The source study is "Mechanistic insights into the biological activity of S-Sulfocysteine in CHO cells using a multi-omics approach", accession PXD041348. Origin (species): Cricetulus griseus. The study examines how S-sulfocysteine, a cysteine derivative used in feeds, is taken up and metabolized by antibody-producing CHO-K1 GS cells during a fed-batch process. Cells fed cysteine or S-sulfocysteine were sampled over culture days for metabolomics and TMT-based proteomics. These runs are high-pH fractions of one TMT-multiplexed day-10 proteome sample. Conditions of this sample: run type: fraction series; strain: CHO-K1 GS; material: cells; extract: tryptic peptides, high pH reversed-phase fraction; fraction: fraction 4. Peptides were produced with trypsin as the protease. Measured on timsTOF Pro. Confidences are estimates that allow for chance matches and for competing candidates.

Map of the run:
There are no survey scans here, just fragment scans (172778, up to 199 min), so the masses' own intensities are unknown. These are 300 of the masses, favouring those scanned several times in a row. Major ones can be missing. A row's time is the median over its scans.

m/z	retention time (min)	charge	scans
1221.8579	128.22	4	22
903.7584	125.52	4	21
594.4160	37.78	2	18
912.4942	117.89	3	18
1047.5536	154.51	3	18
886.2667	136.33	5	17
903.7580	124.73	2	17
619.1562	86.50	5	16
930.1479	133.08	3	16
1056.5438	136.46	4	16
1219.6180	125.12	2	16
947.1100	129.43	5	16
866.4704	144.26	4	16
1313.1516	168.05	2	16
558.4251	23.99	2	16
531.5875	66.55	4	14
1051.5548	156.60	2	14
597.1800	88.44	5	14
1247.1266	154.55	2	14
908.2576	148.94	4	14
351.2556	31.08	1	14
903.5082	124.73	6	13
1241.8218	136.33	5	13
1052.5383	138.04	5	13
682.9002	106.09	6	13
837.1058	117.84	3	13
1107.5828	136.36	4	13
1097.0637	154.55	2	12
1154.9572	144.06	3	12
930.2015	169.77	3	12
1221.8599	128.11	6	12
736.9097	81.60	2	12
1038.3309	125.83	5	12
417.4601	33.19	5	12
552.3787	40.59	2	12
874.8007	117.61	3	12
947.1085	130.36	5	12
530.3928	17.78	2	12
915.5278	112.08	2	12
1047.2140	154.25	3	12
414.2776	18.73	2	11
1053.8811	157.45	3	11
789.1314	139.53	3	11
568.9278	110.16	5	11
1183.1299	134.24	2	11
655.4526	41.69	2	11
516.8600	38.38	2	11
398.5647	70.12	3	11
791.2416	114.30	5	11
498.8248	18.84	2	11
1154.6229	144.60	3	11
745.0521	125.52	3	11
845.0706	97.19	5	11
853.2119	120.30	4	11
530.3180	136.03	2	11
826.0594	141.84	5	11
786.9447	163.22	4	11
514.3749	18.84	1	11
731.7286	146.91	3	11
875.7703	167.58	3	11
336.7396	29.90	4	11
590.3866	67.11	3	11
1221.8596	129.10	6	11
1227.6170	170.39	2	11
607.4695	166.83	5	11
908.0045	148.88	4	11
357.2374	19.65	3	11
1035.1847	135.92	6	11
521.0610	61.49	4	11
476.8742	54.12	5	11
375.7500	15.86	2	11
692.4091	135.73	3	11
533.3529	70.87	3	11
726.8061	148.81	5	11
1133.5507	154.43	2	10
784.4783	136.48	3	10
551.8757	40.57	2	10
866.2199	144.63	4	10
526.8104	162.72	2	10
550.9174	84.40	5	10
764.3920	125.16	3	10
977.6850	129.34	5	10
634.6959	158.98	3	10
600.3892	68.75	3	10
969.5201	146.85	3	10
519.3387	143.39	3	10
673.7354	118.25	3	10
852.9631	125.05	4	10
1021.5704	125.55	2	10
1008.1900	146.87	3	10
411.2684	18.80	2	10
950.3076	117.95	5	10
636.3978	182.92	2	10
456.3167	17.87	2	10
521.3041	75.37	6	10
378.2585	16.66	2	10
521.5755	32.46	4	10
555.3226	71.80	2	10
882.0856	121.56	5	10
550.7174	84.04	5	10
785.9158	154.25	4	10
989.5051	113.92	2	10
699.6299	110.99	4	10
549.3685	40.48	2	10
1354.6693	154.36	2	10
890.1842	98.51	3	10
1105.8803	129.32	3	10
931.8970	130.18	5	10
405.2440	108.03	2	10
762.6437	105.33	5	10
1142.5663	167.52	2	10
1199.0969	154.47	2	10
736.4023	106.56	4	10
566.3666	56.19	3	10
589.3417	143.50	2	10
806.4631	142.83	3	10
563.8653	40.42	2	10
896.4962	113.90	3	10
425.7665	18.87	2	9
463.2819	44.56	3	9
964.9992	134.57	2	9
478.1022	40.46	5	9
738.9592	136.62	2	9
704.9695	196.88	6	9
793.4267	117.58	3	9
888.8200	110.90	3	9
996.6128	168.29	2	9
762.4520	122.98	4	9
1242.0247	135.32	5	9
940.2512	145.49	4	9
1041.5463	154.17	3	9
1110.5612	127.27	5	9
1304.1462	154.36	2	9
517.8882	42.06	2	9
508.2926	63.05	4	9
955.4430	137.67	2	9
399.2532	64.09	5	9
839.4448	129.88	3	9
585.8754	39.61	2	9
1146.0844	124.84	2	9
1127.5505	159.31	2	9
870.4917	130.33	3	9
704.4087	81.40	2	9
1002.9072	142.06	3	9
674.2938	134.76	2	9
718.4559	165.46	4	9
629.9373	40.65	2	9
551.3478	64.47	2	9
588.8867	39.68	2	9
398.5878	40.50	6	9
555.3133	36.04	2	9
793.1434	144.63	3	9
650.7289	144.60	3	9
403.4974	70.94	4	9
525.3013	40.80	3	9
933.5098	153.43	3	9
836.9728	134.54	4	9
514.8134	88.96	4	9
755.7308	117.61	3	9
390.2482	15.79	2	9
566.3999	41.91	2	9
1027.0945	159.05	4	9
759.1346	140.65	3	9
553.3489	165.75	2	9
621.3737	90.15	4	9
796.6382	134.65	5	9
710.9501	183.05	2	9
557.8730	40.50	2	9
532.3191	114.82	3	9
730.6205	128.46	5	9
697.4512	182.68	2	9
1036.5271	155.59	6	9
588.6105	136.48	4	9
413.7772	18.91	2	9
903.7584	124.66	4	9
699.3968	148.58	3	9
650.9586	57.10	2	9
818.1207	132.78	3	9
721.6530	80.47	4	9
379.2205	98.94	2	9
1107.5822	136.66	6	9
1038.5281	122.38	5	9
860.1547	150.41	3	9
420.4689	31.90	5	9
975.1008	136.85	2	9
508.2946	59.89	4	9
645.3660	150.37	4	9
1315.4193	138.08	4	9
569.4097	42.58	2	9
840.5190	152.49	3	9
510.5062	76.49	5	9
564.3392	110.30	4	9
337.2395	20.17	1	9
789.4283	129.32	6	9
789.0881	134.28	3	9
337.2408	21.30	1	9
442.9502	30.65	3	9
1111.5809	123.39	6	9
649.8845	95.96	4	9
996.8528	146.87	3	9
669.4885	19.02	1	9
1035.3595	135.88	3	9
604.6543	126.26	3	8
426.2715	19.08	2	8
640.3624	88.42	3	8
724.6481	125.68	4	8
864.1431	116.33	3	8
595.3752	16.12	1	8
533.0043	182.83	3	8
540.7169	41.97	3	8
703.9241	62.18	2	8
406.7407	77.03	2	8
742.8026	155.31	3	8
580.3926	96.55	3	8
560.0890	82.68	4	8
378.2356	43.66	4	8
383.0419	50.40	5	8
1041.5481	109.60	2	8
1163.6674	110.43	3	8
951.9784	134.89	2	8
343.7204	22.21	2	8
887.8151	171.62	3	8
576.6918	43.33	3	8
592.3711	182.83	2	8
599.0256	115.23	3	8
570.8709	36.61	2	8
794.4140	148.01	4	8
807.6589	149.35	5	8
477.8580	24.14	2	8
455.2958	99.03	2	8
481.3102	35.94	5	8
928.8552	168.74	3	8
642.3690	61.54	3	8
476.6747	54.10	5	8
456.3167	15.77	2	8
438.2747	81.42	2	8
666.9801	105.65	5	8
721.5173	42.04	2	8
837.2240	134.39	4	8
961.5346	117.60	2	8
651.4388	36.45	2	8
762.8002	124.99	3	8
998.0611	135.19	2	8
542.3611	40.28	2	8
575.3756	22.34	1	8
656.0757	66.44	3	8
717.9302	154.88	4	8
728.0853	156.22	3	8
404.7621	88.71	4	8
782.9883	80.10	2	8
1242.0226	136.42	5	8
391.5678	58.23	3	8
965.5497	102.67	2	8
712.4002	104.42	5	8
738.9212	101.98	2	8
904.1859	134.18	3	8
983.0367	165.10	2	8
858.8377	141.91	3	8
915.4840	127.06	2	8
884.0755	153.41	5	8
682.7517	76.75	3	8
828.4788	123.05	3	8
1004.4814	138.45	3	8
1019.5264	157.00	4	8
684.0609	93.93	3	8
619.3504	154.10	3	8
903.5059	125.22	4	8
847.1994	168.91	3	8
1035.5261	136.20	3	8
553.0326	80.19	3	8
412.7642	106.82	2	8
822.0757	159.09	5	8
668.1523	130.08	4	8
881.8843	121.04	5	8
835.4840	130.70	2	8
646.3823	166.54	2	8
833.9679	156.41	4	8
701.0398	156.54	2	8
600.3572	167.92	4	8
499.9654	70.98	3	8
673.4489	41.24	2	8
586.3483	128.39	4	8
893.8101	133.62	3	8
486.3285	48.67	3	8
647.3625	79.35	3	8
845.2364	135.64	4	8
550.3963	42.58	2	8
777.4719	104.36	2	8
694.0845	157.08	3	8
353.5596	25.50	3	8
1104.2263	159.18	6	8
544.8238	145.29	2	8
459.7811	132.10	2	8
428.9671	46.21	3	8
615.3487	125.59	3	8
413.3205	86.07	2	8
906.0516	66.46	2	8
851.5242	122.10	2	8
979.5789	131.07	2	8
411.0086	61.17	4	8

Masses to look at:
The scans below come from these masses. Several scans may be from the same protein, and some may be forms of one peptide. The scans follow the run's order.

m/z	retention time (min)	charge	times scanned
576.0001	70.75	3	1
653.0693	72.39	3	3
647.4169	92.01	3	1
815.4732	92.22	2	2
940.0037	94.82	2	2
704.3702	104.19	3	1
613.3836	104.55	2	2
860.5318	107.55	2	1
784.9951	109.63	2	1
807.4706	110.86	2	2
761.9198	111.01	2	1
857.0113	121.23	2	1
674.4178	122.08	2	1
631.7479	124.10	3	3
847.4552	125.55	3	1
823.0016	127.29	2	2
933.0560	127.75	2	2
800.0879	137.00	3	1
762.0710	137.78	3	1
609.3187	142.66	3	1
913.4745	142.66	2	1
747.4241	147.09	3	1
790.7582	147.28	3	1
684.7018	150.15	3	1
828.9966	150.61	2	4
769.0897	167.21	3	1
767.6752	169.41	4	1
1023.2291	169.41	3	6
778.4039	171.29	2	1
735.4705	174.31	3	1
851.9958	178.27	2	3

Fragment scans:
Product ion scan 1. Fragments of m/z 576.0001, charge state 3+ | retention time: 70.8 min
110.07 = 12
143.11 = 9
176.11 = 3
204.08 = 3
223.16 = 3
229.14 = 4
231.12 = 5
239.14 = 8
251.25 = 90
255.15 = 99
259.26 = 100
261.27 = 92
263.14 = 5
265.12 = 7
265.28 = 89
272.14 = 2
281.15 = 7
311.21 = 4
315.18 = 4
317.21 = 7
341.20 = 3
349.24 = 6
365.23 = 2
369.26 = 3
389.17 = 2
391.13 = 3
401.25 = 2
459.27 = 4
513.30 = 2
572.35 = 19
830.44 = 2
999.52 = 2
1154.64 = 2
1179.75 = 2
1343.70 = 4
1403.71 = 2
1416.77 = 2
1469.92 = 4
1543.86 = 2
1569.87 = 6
Putative peptide: [+304.2071]-K[+304.2071]C[+57.0215]AADLGLNR (0.90)
Peaks accounted for:
272.14,y2-17
369.26,b1^2+
459.27,y4
572.35,y5
1154.64,b5

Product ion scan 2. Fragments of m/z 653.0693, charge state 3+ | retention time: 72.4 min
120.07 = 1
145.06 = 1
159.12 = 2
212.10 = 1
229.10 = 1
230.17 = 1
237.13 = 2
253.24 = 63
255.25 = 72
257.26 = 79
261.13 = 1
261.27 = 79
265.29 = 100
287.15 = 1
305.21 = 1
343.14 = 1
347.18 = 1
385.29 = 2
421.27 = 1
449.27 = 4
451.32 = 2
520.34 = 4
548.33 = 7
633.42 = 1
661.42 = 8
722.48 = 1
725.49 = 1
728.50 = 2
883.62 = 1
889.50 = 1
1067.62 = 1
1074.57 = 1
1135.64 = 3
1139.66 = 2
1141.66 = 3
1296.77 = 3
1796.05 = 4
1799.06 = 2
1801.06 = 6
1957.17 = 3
Putative peptide: [+304.2071]-GSVLPNSDK[+304.2071]K[+304.2071] (0.90)
Peaks accounted for:
305.21,intact tag
421.27,a2
449.27,b2
451.32,y1
520.34,a3
548.33,b3
633.42,a4
661.42,b4
883.62,y2
1074.57,b8
1296.77,y6
1957.17,precursor

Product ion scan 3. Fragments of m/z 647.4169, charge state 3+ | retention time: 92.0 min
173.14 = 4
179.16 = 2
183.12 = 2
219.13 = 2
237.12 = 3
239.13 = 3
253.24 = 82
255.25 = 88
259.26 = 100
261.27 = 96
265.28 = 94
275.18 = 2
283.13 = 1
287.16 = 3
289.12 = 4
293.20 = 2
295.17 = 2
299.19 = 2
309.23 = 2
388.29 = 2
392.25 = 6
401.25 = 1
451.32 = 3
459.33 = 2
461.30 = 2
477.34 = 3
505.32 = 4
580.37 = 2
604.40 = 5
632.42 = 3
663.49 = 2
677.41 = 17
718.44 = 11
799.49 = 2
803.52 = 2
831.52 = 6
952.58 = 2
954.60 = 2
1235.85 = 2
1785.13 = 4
Putative peptide: [+304.2071]-SIVNIK[+304.2071]PEK[+304.2071] (0.90)
Peaks accounted for:
392.25,b1
451.32,y1
477.34,a2
604.40,b3
632.42,b6^2+
677.41,y3
718.44,b4
831.52,b5

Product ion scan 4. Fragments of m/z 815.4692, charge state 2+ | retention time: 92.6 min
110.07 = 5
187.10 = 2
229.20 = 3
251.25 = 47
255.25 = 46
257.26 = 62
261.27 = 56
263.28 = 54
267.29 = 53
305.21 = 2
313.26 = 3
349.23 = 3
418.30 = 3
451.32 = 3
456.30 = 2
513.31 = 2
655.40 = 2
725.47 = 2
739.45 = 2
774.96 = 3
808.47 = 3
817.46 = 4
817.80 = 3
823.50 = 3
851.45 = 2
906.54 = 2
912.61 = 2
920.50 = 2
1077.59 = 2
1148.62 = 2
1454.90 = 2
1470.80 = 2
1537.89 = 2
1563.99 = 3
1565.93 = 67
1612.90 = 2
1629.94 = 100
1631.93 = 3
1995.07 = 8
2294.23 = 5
Putative peptide: [+304.2071]-IAGNM[+15.9949]GLAMK[+304.2071] (0.90)
Peaks accounted for:
305.21,intact tag
418.30,b1
451.32,y1
823.50,y5
906.54,y6-64
1629.94,precursor

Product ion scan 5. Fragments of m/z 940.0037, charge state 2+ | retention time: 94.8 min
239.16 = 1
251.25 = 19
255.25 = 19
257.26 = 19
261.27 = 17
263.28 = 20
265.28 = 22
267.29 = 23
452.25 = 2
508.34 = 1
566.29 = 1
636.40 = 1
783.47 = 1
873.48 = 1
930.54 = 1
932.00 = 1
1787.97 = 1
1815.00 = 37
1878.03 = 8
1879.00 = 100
Putative peptide: [+304.2071]-M[+15.9949]NPQSAFFQGK[+304.2071] (0.90)
Peaks accounted for:
452.25,b1
508.34,y2
566.29,b2
636.40,y3
783.47,y4
930.54,y5
1879.00,precursor

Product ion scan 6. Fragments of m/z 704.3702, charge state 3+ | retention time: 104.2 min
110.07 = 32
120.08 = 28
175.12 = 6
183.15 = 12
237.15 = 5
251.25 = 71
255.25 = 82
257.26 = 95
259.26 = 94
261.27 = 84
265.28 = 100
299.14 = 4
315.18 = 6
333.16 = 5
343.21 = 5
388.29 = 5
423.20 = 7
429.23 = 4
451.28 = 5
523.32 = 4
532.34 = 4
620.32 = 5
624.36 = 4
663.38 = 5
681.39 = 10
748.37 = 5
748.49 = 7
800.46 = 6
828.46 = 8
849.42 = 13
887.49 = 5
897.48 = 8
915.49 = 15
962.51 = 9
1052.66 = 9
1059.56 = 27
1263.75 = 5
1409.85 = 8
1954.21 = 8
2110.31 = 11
Putative peptide: [+304.2071]-FATGFSHPLTQSAVMGR (0.99)
Peaks accounted for:
110.07,H immonium
120.08,F immonium
175.12,y1
523.32,b2
620.32,y6
624.36,b3
663.38,b4-18
681.39,b4
748.37,y7
800.46,a5
828.46,b5
849.42,y8
887.49,a6
897.48,b6-18
915.49,b6
962.51,y9
1059.56,y10

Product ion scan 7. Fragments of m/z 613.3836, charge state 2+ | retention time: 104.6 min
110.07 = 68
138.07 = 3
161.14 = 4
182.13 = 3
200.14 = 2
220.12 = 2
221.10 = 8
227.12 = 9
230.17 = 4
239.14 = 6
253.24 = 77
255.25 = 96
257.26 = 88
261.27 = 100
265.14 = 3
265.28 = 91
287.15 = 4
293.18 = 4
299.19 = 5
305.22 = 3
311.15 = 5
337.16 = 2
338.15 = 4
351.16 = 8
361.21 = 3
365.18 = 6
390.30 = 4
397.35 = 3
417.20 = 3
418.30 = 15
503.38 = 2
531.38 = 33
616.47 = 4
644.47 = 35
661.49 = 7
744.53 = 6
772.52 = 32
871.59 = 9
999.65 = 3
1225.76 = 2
Putative peptide: unassigned

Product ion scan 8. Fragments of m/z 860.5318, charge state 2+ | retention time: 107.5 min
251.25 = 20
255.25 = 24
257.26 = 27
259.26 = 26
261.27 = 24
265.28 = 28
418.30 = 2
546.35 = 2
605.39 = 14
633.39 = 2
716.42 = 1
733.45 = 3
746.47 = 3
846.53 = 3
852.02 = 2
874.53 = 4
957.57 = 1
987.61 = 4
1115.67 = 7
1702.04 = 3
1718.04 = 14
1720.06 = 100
Putative peptide: [+304.2071]-LQSLQLQPGK[+304.2071] (0.99)
Peaks accounted for:
418.30,b1
546.35,b2
605.39,y3
633.39,b3
716.42,y4-17
733.45,y4
746.47,b4
846.53,y5
852.02,precursor-17^2+
874.53,b5
957.57,y6-17
987.61,b6
1115.67,b7
1720.06,precursor

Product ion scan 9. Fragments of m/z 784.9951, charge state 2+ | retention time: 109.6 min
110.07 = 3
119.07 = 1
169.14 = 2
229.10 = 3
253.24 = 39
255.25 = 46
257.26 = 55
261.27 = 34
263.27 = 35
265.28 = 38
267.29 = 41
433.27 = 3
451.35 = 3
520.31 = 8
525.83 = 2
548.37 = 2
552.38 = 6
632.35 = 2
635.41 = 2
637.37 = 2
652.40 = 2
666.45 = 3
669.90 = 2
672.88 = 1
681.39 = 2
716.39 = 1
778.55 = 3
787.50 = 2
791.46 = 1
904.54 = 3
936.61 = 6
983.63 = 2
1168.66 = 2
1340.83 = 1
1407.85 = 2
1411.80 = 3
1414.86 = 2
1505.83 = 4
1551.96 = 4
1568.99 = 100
Putative peptide: [+304.2071]-QSIGTLLTK[+304.2071] (0.90)
Peaks accounted for:
433.27,b1
520.31,b2
552.38,y2
778.55,y4
791.46,b5
904.54,b6
936.61,y6
1568.99,precursor

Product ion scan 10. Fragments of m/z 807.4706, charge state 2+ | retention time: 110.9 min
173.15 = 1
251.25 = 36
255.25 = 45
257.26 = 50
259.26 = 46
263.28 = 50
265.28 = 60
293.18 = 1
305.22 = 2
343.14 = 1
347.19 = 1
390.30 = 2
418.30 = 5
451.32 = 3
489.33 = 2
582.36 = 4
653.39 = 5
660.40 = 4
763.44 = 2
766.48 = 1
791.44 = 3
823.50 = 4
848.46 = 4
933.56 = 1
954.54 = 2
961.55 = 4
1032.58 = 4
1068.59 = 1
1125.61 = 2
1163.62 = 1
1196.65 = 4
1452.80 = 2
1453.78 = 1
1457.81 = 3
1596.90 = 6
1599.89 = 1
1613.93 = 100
Relative to scan 4, this peptide measures about 16.00 Da lighter. The peaks in common include scan 4's b1, y1 and y5.
Putative peptide: [+304.2071]-IAGNMGLAMK[+304.2071] (0.90)
Peaks accounted for:
305.22,intact tag
390.30,a1
418.30,b1
451.32,y1
489.33,b2
582.36,y2
653.39,y3
660.40,b4
766.48,y4
791.44,b5
823.50,y5
848.46,b6
933.56,a7
954.54,y6
961.55,b7
1032.58,b8
1068.59,y7
1125.61,y8
1163.62,b9
1196.65,y9
1613.93,precursor

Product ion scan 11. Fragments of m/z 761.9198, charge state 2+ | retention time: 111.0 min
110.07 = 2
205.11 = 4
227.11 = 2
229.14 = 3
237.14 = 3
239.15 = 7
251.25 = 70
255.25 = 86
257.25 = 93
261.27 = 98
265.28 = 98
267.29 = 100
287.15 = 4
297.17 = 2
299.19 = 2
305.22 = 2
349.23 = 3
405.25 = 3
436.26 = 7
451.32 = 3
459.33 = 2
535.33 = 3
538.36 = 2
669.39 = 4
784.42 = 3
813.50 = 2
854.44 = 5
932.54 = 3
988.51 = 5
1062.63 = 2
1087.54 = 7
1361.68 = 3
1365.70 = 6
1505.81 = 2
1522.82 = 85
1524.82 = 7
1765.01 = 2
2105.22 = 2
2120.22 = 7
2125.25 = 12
Putative peptide: [+304.2071]-MVGFDMSK[+304.2071] (0.90)
Peaks accounted for:
305.22,intact tag
436.26,b1
451.32,y1
535.33,b2
538.36,y2
669.39,y3
784.42,y4
854.44,b5
988.51,y6
1522.82,precursor

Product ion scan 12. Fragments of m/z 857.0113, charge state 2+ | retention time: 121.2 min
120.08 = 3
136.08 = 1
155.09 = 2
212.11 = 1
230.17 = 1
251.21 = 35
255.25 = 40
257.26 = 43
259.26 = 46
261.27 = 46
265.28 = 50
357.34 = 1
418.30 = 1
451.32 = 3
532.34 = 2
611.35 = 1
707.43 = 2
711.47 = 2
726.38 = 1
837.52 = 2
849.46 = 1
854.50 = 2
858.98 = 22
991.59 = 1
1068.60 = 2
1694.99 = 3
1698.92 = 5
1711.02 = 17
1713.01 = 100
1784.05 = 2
Putative peptide: [+304.2071]-LNLGGGGEFIK[+304.2071] (0.90)
Peaks accounted for:
120.08,F immonium
418.30,b1
451.32,y1
532.34,b2
711.47,y3
1068.60,y8
1713.01,precursor

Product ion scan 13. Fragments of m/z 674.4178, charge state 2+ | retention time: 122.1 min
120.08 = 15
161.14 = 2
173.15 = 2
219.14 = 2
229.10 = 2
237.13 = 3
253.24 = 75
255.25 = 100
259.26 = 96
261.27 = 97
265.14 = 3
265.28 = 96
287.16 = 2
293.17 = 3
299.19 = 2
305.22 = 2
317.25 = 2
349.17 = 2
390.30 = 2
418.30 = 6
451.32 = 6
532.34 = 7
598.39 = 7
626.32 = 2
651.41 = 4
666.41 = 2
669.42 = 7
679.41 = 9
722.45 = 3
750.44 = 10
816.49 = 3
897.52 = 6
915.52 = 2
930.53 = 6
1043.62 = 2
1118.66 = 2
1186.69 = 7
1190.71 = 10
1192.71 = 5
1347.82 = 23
Putative peptide: [+304.2071]-GGIFAFK[+304.2071] (0.55); none of these (0.45)
Peaks accounted for:
120.08,F immonium
451.32,y1
532.34,b3
598.39,y2
651.41,y3-18
669.42,y3
679.41,b4
722.45,a5
750.44,b5
816.49,y4
897.52,b6
1347.82,precursor

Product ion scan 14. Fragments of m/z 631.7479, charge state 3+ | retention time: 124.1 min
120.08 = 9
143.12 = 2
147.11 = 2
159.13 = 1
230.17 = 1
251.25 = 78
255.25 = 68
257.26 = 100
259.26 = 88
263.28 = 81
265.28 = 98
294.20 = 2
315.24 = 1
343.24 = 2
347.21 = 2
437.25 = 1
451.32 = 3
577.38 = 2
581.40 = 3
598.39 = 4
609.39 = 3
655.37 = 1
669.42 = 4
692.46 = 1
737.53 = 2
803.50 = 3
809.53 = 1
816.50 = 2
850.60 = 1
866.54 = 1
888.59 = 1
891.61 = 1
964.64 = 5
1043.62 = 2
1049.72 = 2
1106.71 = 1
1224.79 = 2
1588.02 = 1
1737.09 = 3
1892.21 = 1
Putative peptide: [+304.2071]-K[+304.2071]IGGIFAFK[+304.2071] (0.90)
Peaks accounted for:
120.08,F immonium
451.32,y1
598.39,y2
669.42,y3
816.50,y4
850.60,b2
964.64,b4
1043.62,y7
1224.79,b6

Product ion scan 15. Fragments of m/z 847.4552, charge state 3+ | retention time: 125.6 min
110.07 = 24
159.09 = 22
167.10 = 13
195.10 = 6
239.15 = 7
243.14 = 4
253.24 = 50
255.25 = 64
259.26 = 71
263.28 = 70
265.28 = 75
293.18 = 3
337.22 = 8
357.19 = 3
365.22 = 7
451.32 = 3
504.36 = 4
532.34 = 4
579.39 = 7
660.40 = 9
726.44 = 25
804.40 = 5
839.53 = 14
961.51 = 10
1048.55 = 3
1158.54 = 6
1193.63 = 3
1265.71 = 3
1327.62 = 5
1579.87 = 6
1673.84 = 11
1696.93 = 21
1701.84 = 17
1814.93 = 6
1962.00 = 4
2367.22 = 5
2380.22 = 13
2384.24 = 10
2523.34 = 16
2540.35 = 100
Putative peptide: [+304.2071]-VQQWDSQVTMGHLFQK[+304.2071] (0.99)
Peaks accounted for:
110.07,H immonium
159.09,W immonium
451.32,y1
504.36,a2
532.34,b2
579.39,y2
660.40,b3
726.44,y3
839.53,y4
961.51,b5
1048.55,b6
1265.71,y8
1579.87,y11
1673.84,a12
1701.84,b12
1814.93,b13
1962.00,b14
2540.35,precursor

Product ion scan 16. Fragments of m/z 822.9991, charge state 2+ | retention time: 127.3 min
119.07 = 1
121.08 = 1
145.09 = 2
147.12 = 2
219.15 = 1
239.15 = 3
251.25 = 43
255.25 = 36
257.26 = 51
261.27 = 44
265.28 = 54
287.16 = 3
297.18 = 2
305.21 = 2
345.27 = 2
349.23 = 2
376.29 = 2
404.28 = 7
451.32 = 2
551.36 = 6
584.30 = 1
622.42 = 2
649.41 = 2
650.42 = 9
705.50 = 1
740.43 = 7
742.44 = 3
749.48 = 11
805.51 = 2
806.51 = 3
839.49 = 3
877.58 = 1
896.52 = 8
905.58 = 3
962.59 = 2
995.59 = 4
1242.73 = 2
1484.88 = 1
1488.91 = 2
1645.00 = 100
Putative peptide: [+304.2071]-VFVVGVGMTK[+304.2071] (0.99)
Peaks accounted for:
305.21,intact tag
376.29,a1
404.28,b1
451.32,y1
551.36,b2
622.42,a3
650.42,b3
740.43,y4
749.48,b4
806.51,b5
839.49,y5
877.58,a6
896.52,y6
905.58,b6
962.59,b7
995.59,y7
1645.00,precursor

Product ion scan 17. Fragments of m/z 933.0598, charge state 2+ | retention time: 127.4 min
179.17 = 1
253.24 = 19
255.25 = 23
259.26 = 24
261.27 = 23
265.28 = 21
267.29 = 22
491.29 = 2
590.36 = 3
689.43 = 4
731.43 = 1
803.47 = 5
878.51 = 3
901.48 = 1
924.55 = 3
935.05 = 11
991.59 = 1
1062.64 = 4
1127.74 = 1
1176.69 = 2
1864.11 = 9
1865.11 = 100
Putative peptide: [+304.2071]-WVVNPSGGLISK[+304.2071] (0.90)
Peaks accounted for:
491.29,b1
590.36,b2
689.43,b3
803.47,b4
924.55,precursor-17^2+
1062.64,y8
1176.69,y9
1865.11,precursor

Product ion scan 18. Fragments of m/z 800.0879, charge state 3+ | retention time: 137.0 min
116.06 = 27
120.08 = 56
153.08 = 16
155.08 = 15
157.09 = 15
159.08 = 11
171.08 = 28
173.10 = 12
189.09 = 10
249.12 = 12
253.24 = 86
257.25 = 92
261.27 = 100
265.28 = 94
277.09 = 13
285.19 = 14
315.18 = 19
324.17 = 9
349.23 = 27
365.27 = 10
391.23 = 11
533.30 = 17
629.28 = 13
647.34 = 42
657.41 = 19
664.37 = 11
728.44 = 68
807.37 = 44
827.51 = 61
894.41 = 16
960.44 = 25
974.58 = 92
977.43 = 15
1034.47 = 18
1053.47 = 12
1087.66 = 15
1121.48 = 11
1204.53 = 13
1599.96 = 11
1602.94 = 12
Putative peptide: [+304.2071]-NNNC[+57.0215]STGSTALFVAQQLIR (0.99)
Peaks accounted for:
120.08,F immonium
533.30,b2
647.34,b3
657.41,y5
728.44,y6
807.37,b4
827.51,y7
894.41,b5
974.58,y8
977.43,b6-18
1034.47,b7-18
1087.66,y9
1121.48,b8-18

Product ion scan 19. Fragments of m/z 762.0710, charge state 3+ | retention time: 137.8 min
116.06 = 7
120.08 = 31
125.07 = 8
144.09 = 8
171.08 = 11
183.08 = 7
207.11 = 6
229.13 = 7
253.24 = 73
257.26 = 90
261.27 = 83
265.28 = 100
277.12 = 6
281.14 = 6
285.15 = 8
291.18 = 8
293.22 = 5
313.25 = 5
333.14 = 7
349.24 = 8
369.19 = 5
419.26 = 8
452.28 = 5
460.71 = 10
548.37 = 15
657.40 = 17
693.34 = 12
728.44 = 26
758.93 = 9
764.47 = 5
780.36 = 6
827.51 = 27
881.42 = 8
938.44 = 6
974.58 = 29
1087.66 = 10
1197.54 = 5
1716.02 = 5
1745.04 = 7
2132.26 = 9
Compared with scan 18, the neutral mass is about 114.05 Da lighter. Recurring here: scan 18's y5, y6, y7, y8 and y9. Shifted by that mass: that scan's b5 to 780.36 (b4 here).
Putative peptide: [+304.2071]-NNC[+57.0215]STGSTALFVAQQLIR (0.99)
Peaks accounted for:
120.08,F immonium
419.26,b1
657.40,y5
693.34,b3
728.44,y6
780.36,b4
827.51,y7
881.42,b5
938.44,b6
974.58,y8
1087.66,y9
1197.54,b9

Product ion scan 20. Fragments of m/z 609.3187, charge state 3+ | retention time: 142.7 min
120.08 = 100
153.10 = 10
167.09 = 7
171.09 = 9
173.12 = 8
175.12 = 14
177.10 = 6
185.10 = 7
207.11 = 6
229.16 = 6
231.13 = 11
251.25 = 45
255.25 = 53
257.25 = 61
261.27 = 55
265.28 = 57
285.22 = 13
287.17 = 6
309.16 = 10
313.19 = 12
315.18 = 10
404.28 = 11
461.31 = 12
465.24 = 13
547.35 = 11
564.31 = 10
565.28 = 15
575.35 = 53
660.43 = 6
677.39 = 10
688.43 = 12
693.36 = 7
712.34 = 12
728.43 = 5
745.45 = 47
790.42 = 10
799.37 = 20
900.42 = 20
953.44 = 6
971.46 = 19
Putative peptide: [+304.2071]-C[+57.0215]VLMPMPSLGFNR (0.99)
Peaks accounted for:
120.08,F immonium
175.12,y1
465.24,b1
564.31,b2
677.39,b3
693.36,y6
790.42,y7

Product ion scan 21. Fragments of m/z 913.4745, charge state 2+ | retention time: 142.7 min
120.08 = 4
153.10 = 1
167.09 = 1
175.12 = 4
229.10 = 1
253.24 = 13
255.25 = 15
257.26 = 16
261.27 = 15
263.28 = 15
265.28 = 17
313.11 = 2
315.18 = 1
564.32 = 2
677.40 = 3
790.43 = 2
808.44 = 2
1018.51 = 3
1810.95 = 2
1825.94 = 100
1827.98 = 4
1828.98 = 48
The same neutral mass as scan 20, at another charge and at about the same time. Recurring here: that scan's b2, b3, y1 and y7.
Putative peptide: [+304.2071]-C[+57.0215]VLMPMPSLGFNR (0.90)
Peaks accounted for:
120.08,F immonium
175.12,y1
564.32,b2
677.40,b3
790.43,y7
808.44,b4
1018.51,y9
1825.94,precursor

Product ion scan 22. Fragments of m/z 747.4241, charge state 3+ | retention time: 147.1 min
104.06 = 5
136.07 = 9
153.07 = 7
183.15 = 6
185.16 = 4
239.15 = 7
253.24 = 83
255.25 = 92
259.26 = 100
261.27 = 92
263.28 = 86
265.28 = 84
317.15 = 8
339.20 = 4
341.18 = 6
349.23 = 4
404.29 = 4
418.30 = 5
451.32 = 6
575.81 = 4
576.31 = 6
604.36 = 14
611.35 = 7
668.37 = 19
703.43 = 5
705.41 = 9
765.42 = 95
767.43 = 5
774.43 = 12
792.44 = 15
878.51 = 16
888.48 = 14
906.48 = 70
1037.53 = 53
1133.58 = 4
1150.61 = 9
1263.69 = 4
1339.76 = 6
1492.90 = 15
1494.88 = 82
Putative peptide: [+304.2071]-IADTSNMLLVIPGC[+57.0215]K[+304.2071] (0.99)
Peaks accounted for:
104.06,M immonium
418.30,b1
451.32,y1
604.36,b3
611.35,y2
668.37,y3
705.41,b4
765.42,y4
774.43,b5-18
792.44,b5
878.51,y5
888.48,b6-18
906.48,b6
1037.53,b7
1133.58,b8-17
1150.61,b8
1263.69,b9

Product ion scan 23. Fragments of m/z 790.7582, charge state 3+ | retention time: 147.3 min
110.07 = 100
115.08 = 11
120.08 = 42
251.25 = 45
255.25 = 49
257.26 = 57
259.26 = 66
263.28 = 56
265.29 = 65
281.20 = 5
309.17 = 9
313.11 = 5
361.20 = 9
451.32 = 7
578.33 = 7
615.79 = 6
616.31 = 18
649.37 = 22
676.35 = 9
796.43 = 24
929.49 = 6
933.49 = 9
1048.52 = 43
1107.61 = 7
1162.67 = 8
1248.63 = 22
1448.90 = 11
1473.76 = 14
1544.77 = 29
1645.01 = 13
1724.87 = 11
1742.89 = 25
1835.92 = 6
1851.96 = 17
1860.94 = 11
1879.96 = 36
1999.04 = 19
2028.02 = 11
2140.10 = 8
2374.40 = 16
Putative peptide: [+304.2071]-C[+57.0215]LAFHDISPQAPTHFLVI (0.99)
Peaks accounted for:
110.07,H immonium
120.08,F immonium
578.33,b2
649.37,b3
796.43,b4
933.49,b5
1048.52,b6
1248.63,b8
1473.76,b10
1544.77,b11
1724.87,b13-18
1742.89,b13
1851.96,a14
1879.96,b14
2140.10,b16

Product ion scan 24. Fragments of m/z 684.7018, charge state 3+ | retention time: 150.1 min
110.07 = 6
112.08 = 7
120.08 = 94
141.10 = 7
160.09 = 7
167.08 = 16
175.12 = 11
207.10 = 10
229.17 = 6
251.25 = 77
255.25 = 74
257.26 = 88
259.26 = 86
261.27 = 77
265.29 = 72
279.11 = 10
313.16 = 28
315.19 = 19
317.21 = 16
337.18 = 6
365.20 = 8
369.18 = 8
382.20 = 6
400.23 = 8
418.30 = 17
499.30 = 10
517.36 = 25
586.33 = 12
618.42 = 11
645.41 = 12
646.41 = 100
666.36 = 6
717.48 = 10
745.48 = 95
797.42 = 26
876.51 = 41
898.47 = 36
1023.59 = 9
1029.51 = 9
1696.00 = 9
Putative peptide: [+304.2071]-LVEVMFMTNPSVQPR (0.99)
Peaks accounted for:
120.08,F immonium
175.12,y1
400.23,y3
418.30,b1
499.30,y4
517.36,b2
586.33,y5
618.42,a3
646.41,b3
666.36,y6-17
717.48,a4
745.48,b4
797.42,y7
876.51,b5
898.47,y8
1023.59,b6
1029.51,y9

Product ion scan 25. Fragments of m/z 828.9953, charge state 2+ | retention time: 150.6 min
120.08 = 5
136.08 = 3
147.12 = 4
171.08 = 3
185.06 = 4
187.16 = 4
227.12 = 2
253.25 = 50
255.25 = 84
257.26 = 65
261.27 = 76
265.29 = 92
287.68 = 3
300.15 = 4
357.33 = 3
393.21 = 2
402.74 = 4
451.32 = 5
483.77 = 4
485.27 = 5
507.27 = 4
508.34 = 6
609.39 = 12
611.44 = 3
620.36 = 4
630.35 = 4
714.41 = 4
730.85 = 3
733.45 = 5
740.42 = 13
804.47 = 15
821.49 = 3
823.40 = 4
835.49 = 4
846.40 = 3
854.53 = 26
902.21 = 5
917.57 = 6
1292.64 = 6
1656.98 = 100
Putative peptide: [+304.2071]-SDLLALMTGK[+304.2071] (0.90)
Peaks accounted for:
451.32,y1
507.27,b2
508.34,y2
609.39,y3
620.36,b3
733.45,b4
740.42,y4
804.47,b5
835.49,y5-18
917.57,b6
1656.98,precursor

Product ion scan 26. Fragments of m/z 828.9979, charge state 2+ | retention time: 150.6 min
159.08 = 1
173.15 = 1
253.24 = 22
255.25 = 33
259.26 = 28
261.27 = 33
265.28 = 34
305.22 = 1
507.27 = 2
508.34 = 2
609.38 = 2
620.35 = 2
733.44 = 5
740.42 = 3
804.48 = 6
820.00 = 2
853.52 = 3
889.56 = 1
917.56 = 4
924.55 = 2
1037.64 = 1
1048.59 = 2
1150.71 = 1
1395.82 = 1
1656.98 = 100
Same precursor as scan 25 and at about the same time. Recurring here: scan 25's b2, b3, b4, b5, b6, y2, y3 and y4.
Putative peptide: [+304.2071]-SDLLALMTGK[+304.2071] (0.90)
Peaks accounted for:
507.27,b2
508.34,y2
609.38,y3
620.35,b3
733.44,b4
740.42,y4
804.48,b5
820.00,precursor-18^2+
853.52,y5
889.56,a6
917.56,b6
924.55,y6
1037.64,y7
1048.59,b7
1150.71,y8
1656.98,precursor

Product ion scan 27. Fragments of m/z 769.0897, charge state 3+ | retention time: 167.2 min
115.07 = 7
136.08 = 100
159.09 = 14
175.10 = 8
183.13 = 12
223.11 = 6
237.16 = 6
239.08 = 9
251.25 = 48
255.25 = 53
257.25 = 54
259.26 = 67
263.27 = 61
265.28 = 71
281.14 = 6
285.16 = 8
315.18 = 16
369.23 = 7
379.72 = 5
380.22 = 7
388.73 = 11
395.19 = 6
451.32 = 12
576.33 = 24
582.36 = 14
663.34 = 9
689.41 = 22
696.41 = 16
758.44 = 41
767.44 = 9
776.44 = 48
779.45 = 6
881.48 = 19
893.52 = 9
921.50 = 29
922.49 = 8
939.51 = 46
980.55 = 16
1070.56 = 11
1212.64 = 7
Putative peptide: [+304.2071]-EAALSYMAAIVNANMK[+304.2071] (0.99)
Peaks accounted for:
136.08,Y immonium
285.16,VNA internal
451.32,y1
576.33,b3
582.36,y2
689.41,b4
696.41,y3
758.44,b5-18
767.44,y4
776.44,b5
881.48,y5
921.50,b6-18
939.51,b6
980.55,y6
1070.56,b7
1212.64,b9

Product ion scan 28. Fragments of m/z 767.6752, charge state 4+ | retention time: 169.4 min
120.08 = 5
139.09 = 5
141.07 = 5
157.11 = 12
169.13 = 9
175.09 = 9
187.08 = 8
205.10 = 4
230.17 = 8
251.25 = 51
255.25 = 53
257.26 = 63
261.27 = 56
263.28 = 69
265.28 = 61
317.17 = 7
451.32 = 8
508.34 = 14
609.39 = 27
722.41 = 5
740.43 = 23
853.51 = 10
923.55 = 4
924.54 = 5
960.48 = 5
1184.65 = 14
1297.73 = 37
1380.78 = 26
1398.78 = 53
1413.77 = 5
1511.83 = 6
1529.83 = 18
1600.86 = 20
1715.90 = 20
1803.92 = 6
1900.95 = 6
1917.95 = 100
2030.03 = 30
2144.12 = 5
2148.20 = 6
Against scan 26, the neutral mass is about 1410.69 Da heavier. Recurring here: that scan's y2, y3, y4, y5 and y6. Shifted by that mass: scan 26's b2 to 1917.95 (b12 here), b4 to 2144.12 (b14 here).
Putative peptide: [+304.2071]-K[+304.2071]ADC[+57.0215]TITMADSDLLALMTGK[+304.2071] (0.99)
Peaks accounted for:
451.32,y1
508.34,y2
609.39,y3
722.41,y4-18
740.43,y4
853.51,y5
924.54,y6
1184.65,b5
1297.73,b6
1380.78,b7-18
1398.78,b7
1529.83,b8
1600.86,b9
1715.90,b10
1917.95,b12
2144.12,b14

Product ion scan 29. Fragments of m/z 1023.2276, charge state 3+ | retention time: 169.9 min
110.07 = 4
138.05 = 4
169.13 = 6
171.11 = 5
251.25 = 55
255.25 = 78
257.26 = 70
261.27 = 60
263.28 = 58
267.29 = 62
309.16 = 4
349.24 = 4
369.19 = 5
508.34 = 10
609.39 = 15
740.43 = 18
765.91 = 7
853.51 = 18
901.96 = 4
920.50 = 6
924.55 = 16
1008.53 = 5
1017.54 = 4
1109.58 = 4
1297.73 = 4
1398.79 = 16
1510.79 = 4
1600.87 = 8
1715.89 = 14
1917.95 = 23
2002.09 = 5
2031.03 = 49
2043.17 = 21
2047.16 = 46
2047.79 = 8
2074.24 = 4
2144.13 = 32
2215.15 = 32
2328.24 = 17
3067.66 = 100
Same neutral mass as scan 28, at another charge and at about the same time. Shared peaks include scan 28's b10, b12, b14, y2, y3, y4, y5 and y6.
Putative peptide: [+304.2071]-K[+304.2071]ADC[+57.0215]TITMADSDLLALMTGK[+304.2071] (0.99)
Peaks accounted for:
508.34,y2
609.39,y3
740.43,y4
853.51,y5
901.96,b11^2+
924.55,y6
1017.54,precursor-17^3+
1297.73,b6
1398.79,b7
1600.87,b9
1715.89,b10
1917.95,b12
2031.03,b13
2144.13,b14
2215.15,b15
2328.24,b16
3067.66,precursor

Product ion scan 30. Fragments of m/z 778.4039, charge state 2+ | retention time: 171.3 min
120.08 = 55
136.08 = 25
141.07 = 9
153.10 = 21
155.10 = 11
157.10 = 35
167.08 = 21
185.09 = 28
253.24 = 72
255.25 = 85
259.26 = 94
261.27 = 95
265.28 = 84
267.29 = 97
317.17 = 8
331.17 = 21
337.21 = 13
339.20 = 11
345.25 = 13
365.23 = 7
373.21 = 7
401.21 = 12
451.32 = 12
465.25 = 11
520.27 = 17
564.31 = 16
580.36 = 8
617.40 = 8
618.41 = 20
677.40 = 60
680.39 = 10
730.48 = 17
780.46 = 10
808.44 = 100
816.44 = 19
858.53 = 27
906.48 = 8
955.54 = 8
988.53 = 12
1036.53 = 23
Compared with scan 20, the neutral mass is about 270.14 Da lighter. Shared peaks include that scan's b1, b2 and b3. Shifted by that mass: scan 20's y7 to 520.27 (y5 here).
Putative peptide: [+304.2071]-C[+57.0215]VLMPMPSLGF (0.99)
Peaks accounted for:
120.08,F immonium
465.25,b1
520.27,y5
564.31,b2
677.40,b3
808.44,b4
1036.53,b6

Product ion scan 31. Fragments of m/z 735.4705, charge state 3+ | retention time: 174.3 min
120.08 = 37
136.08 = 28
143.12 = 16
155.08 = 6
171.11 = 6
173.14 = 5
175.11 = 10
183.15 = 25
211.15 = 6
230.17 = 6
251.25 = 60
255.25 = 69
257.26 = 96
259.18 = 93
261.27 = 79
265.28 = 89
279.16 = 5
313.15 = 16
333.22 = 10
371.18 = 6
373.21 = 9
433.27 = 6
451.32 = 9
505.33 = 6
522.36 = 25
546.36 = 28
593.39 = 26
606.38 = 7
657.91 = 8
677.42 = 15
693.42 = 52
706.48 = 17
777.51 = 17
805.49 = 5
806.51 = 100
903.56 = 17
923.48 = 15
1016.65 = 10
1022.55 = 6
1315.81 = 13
Putative peptide: [+304.2071]-QIFIPILQGLALAAK[+304.2071] (0.99)
Peaks accounted for:
120.08,F immonium
433.27,b1
451.32,y1
505.33,y2-17
522.36,y2
546.36,b2
593.39,y3
693.42,b3
706.48,y4
777.51,y5
806.51,b4
903.56,b5
1016.65,b6

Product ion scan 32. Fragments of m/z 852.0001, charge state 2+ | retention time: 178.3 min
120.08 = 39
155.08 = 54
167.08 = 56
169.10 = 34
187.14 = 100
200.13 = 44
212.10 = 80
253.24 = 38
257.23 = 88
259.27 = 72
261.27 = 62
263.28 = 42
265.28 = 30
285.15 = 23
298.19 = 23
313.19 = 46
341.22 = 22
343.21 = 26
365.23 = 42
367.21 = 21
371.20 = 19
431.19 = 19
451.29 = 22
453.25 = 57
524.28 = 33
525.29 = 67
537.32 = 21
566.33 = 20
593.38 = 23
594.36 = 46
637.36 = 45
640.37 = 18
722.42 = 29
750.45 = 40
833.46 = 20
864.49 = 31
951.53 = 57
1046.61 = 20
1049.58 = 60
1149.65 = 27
Putative peptide: unassigned

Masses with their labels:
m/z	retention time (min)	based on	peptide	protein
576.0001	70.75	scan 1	[+304.2071]-K[+304.2071]C[+57.0215]AADLGLNR	Hint1
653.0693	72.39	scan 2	[+304.2071]-GSVLPNSDK[+304.2071]K[+304.2071]	Scp2
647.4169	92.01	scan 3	[+304.2071]-SIVNIK[+304.2071]PEK[+304.2071]	Cdc37
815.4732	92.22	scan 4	[+304.2071]-IAGNM[+15.9949]GLAMK[+304.2071]	Scp2
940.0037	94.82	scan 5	[+304.2071]-M[+15.9949]NPQSAFFQGK[+304.2071]	Scp2
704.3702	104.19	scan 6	[+304.2071]-FATGFSHPLTQSAVMGR	Essential for reactive oxygen species protein (G3GXF0)
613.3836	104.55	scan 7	unknown	-
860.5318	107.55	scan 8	[+304.2071]-LQSLQLQPGK[+304.2071]	Scp2
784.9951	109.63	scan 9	[+304.2071]-QSIGTLLTK[+304.2071]	Sister chromatid cohesion protein DCC1 (A0A9J7GJK9)
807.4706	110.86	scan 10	[+304.2071]-IAGNMGLAMK[+304.2071]	Scp2
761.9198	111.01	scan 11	[+304.2071]-MVGFDMSK[+304.2071]	Scp2
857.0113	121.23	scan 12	[+304.2071]-LNLGGGGEFIK[+304.2071]	Yipf4
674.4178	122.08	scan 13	[+304.2071]-GGIFAFK[+304.2071] (uncertain)	Scp2, if the peptide is right
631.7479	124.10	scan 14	[+304.2071]-K[+304.2071]IGGIFAFK[+304.2071]	Scp2
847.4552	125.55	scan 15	[+304.2071]-VQQWDSQVTMGHLFQK[+304.2071]	Abr
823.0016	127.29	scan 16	[+304.2071]-VFVVGVGMTK[+304.2071]	Scp2
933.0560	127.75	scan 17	[+304.2071]-WVVNPSGGLISK[+304.2071]	Scp2
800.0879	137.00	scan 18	[+304.2071]-NNNC[+57.0215]STGSTALFVAQQLIR	Scp2
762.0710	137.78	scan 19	[+304.2071]-NNC[+57.0215]STGSTALFVAQQLIR	Scp2
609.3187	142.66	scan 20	[+304.2071]-C[+57.0215]VLMPMPSLGFNR	Yipf4
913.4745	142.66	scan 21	[+304.2071]-C[+57.0215]VLMPMPSLGFNR	Yipf4
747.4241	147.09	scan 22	[+304.2071]-IADTSNMLLVIPGC[+57.0215]K[+304.2071]	Sister chromatid cohesion protein DCC1 (A0A9J7GJK9)
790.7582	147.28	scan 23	[+304.2071]-C[+57.0215]LAFHDISPQAPTHFLVI	Hint1
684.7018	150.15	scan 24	[+304.2071]-LVEVMFMTNPSVQPR	Ube4b
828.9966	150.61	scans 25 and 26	[+304.2071]-SDLLALMTGK[+304.2071]	Scp2
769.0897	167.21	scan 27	[+304.2071]-EAALSYMAAIVNANMK[+304.2071]	Ube4b
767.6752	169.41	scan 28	[+304.2071]-K[+304.2071]ADC[+57.0215]TITMADSDLLALMTGK[+304.2071]	Scp2
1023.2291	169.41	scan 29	[+304.2071]-K[+304.2071]ADC[+57.0215]TITMADSDLLALMTGK[+304.2071]	Scp2
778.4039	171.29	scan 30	[+304.2071]-C[+57.0215]VLMPMPSLGF	Yipf4
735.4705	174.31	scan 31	[+304.2071]-QIFIPILQGLALAAK[+304.2071]	Ube4b
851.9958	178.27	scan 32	unknown	-

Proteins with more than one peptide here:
- Scans 1 and 23: 2 peptides of Histidine triad nucleotide binding protein 1 (Hint1, A0A8C2N0K0). These scans cover residues 38-55 and 83-92 of its 126 residues.
- Scans 2, 4, 5, 8, 10, 11, 14, 16, 17, 18, 19, 25, 26, 28 and 29: 12 peptides of Sterol carrier protein 2 (Scp2, G3GW11). These scans cover residues 14-23, 91-109, 275-282, 342-353, 454-462, 483-522 and 525-544 of its 547 residues. Scan 13 may belong here too.
- Scans 9 and 22: 2 peptides of Sister chromatid cohesion protein DCC1 (LOC118237659, A0A9J7GJK9). These scans cover residues 179-193 and 459-467 of its 487 residues.
- Scans 12, 20, 21 and 30: 3 peptides of Protein YIPF (Yipf4, A0A8C2QI82). These scans cover residues 39-49 and 96-108 of its 246 residues.
- Scans 24, 27 and 31: 3 peptides of Ubiquitin conjugation factor E4 (Ube4b, A0A9J7GMX7). These scans cover residues 623-637, 760-775 and 1039-1053 of its 1407 residues.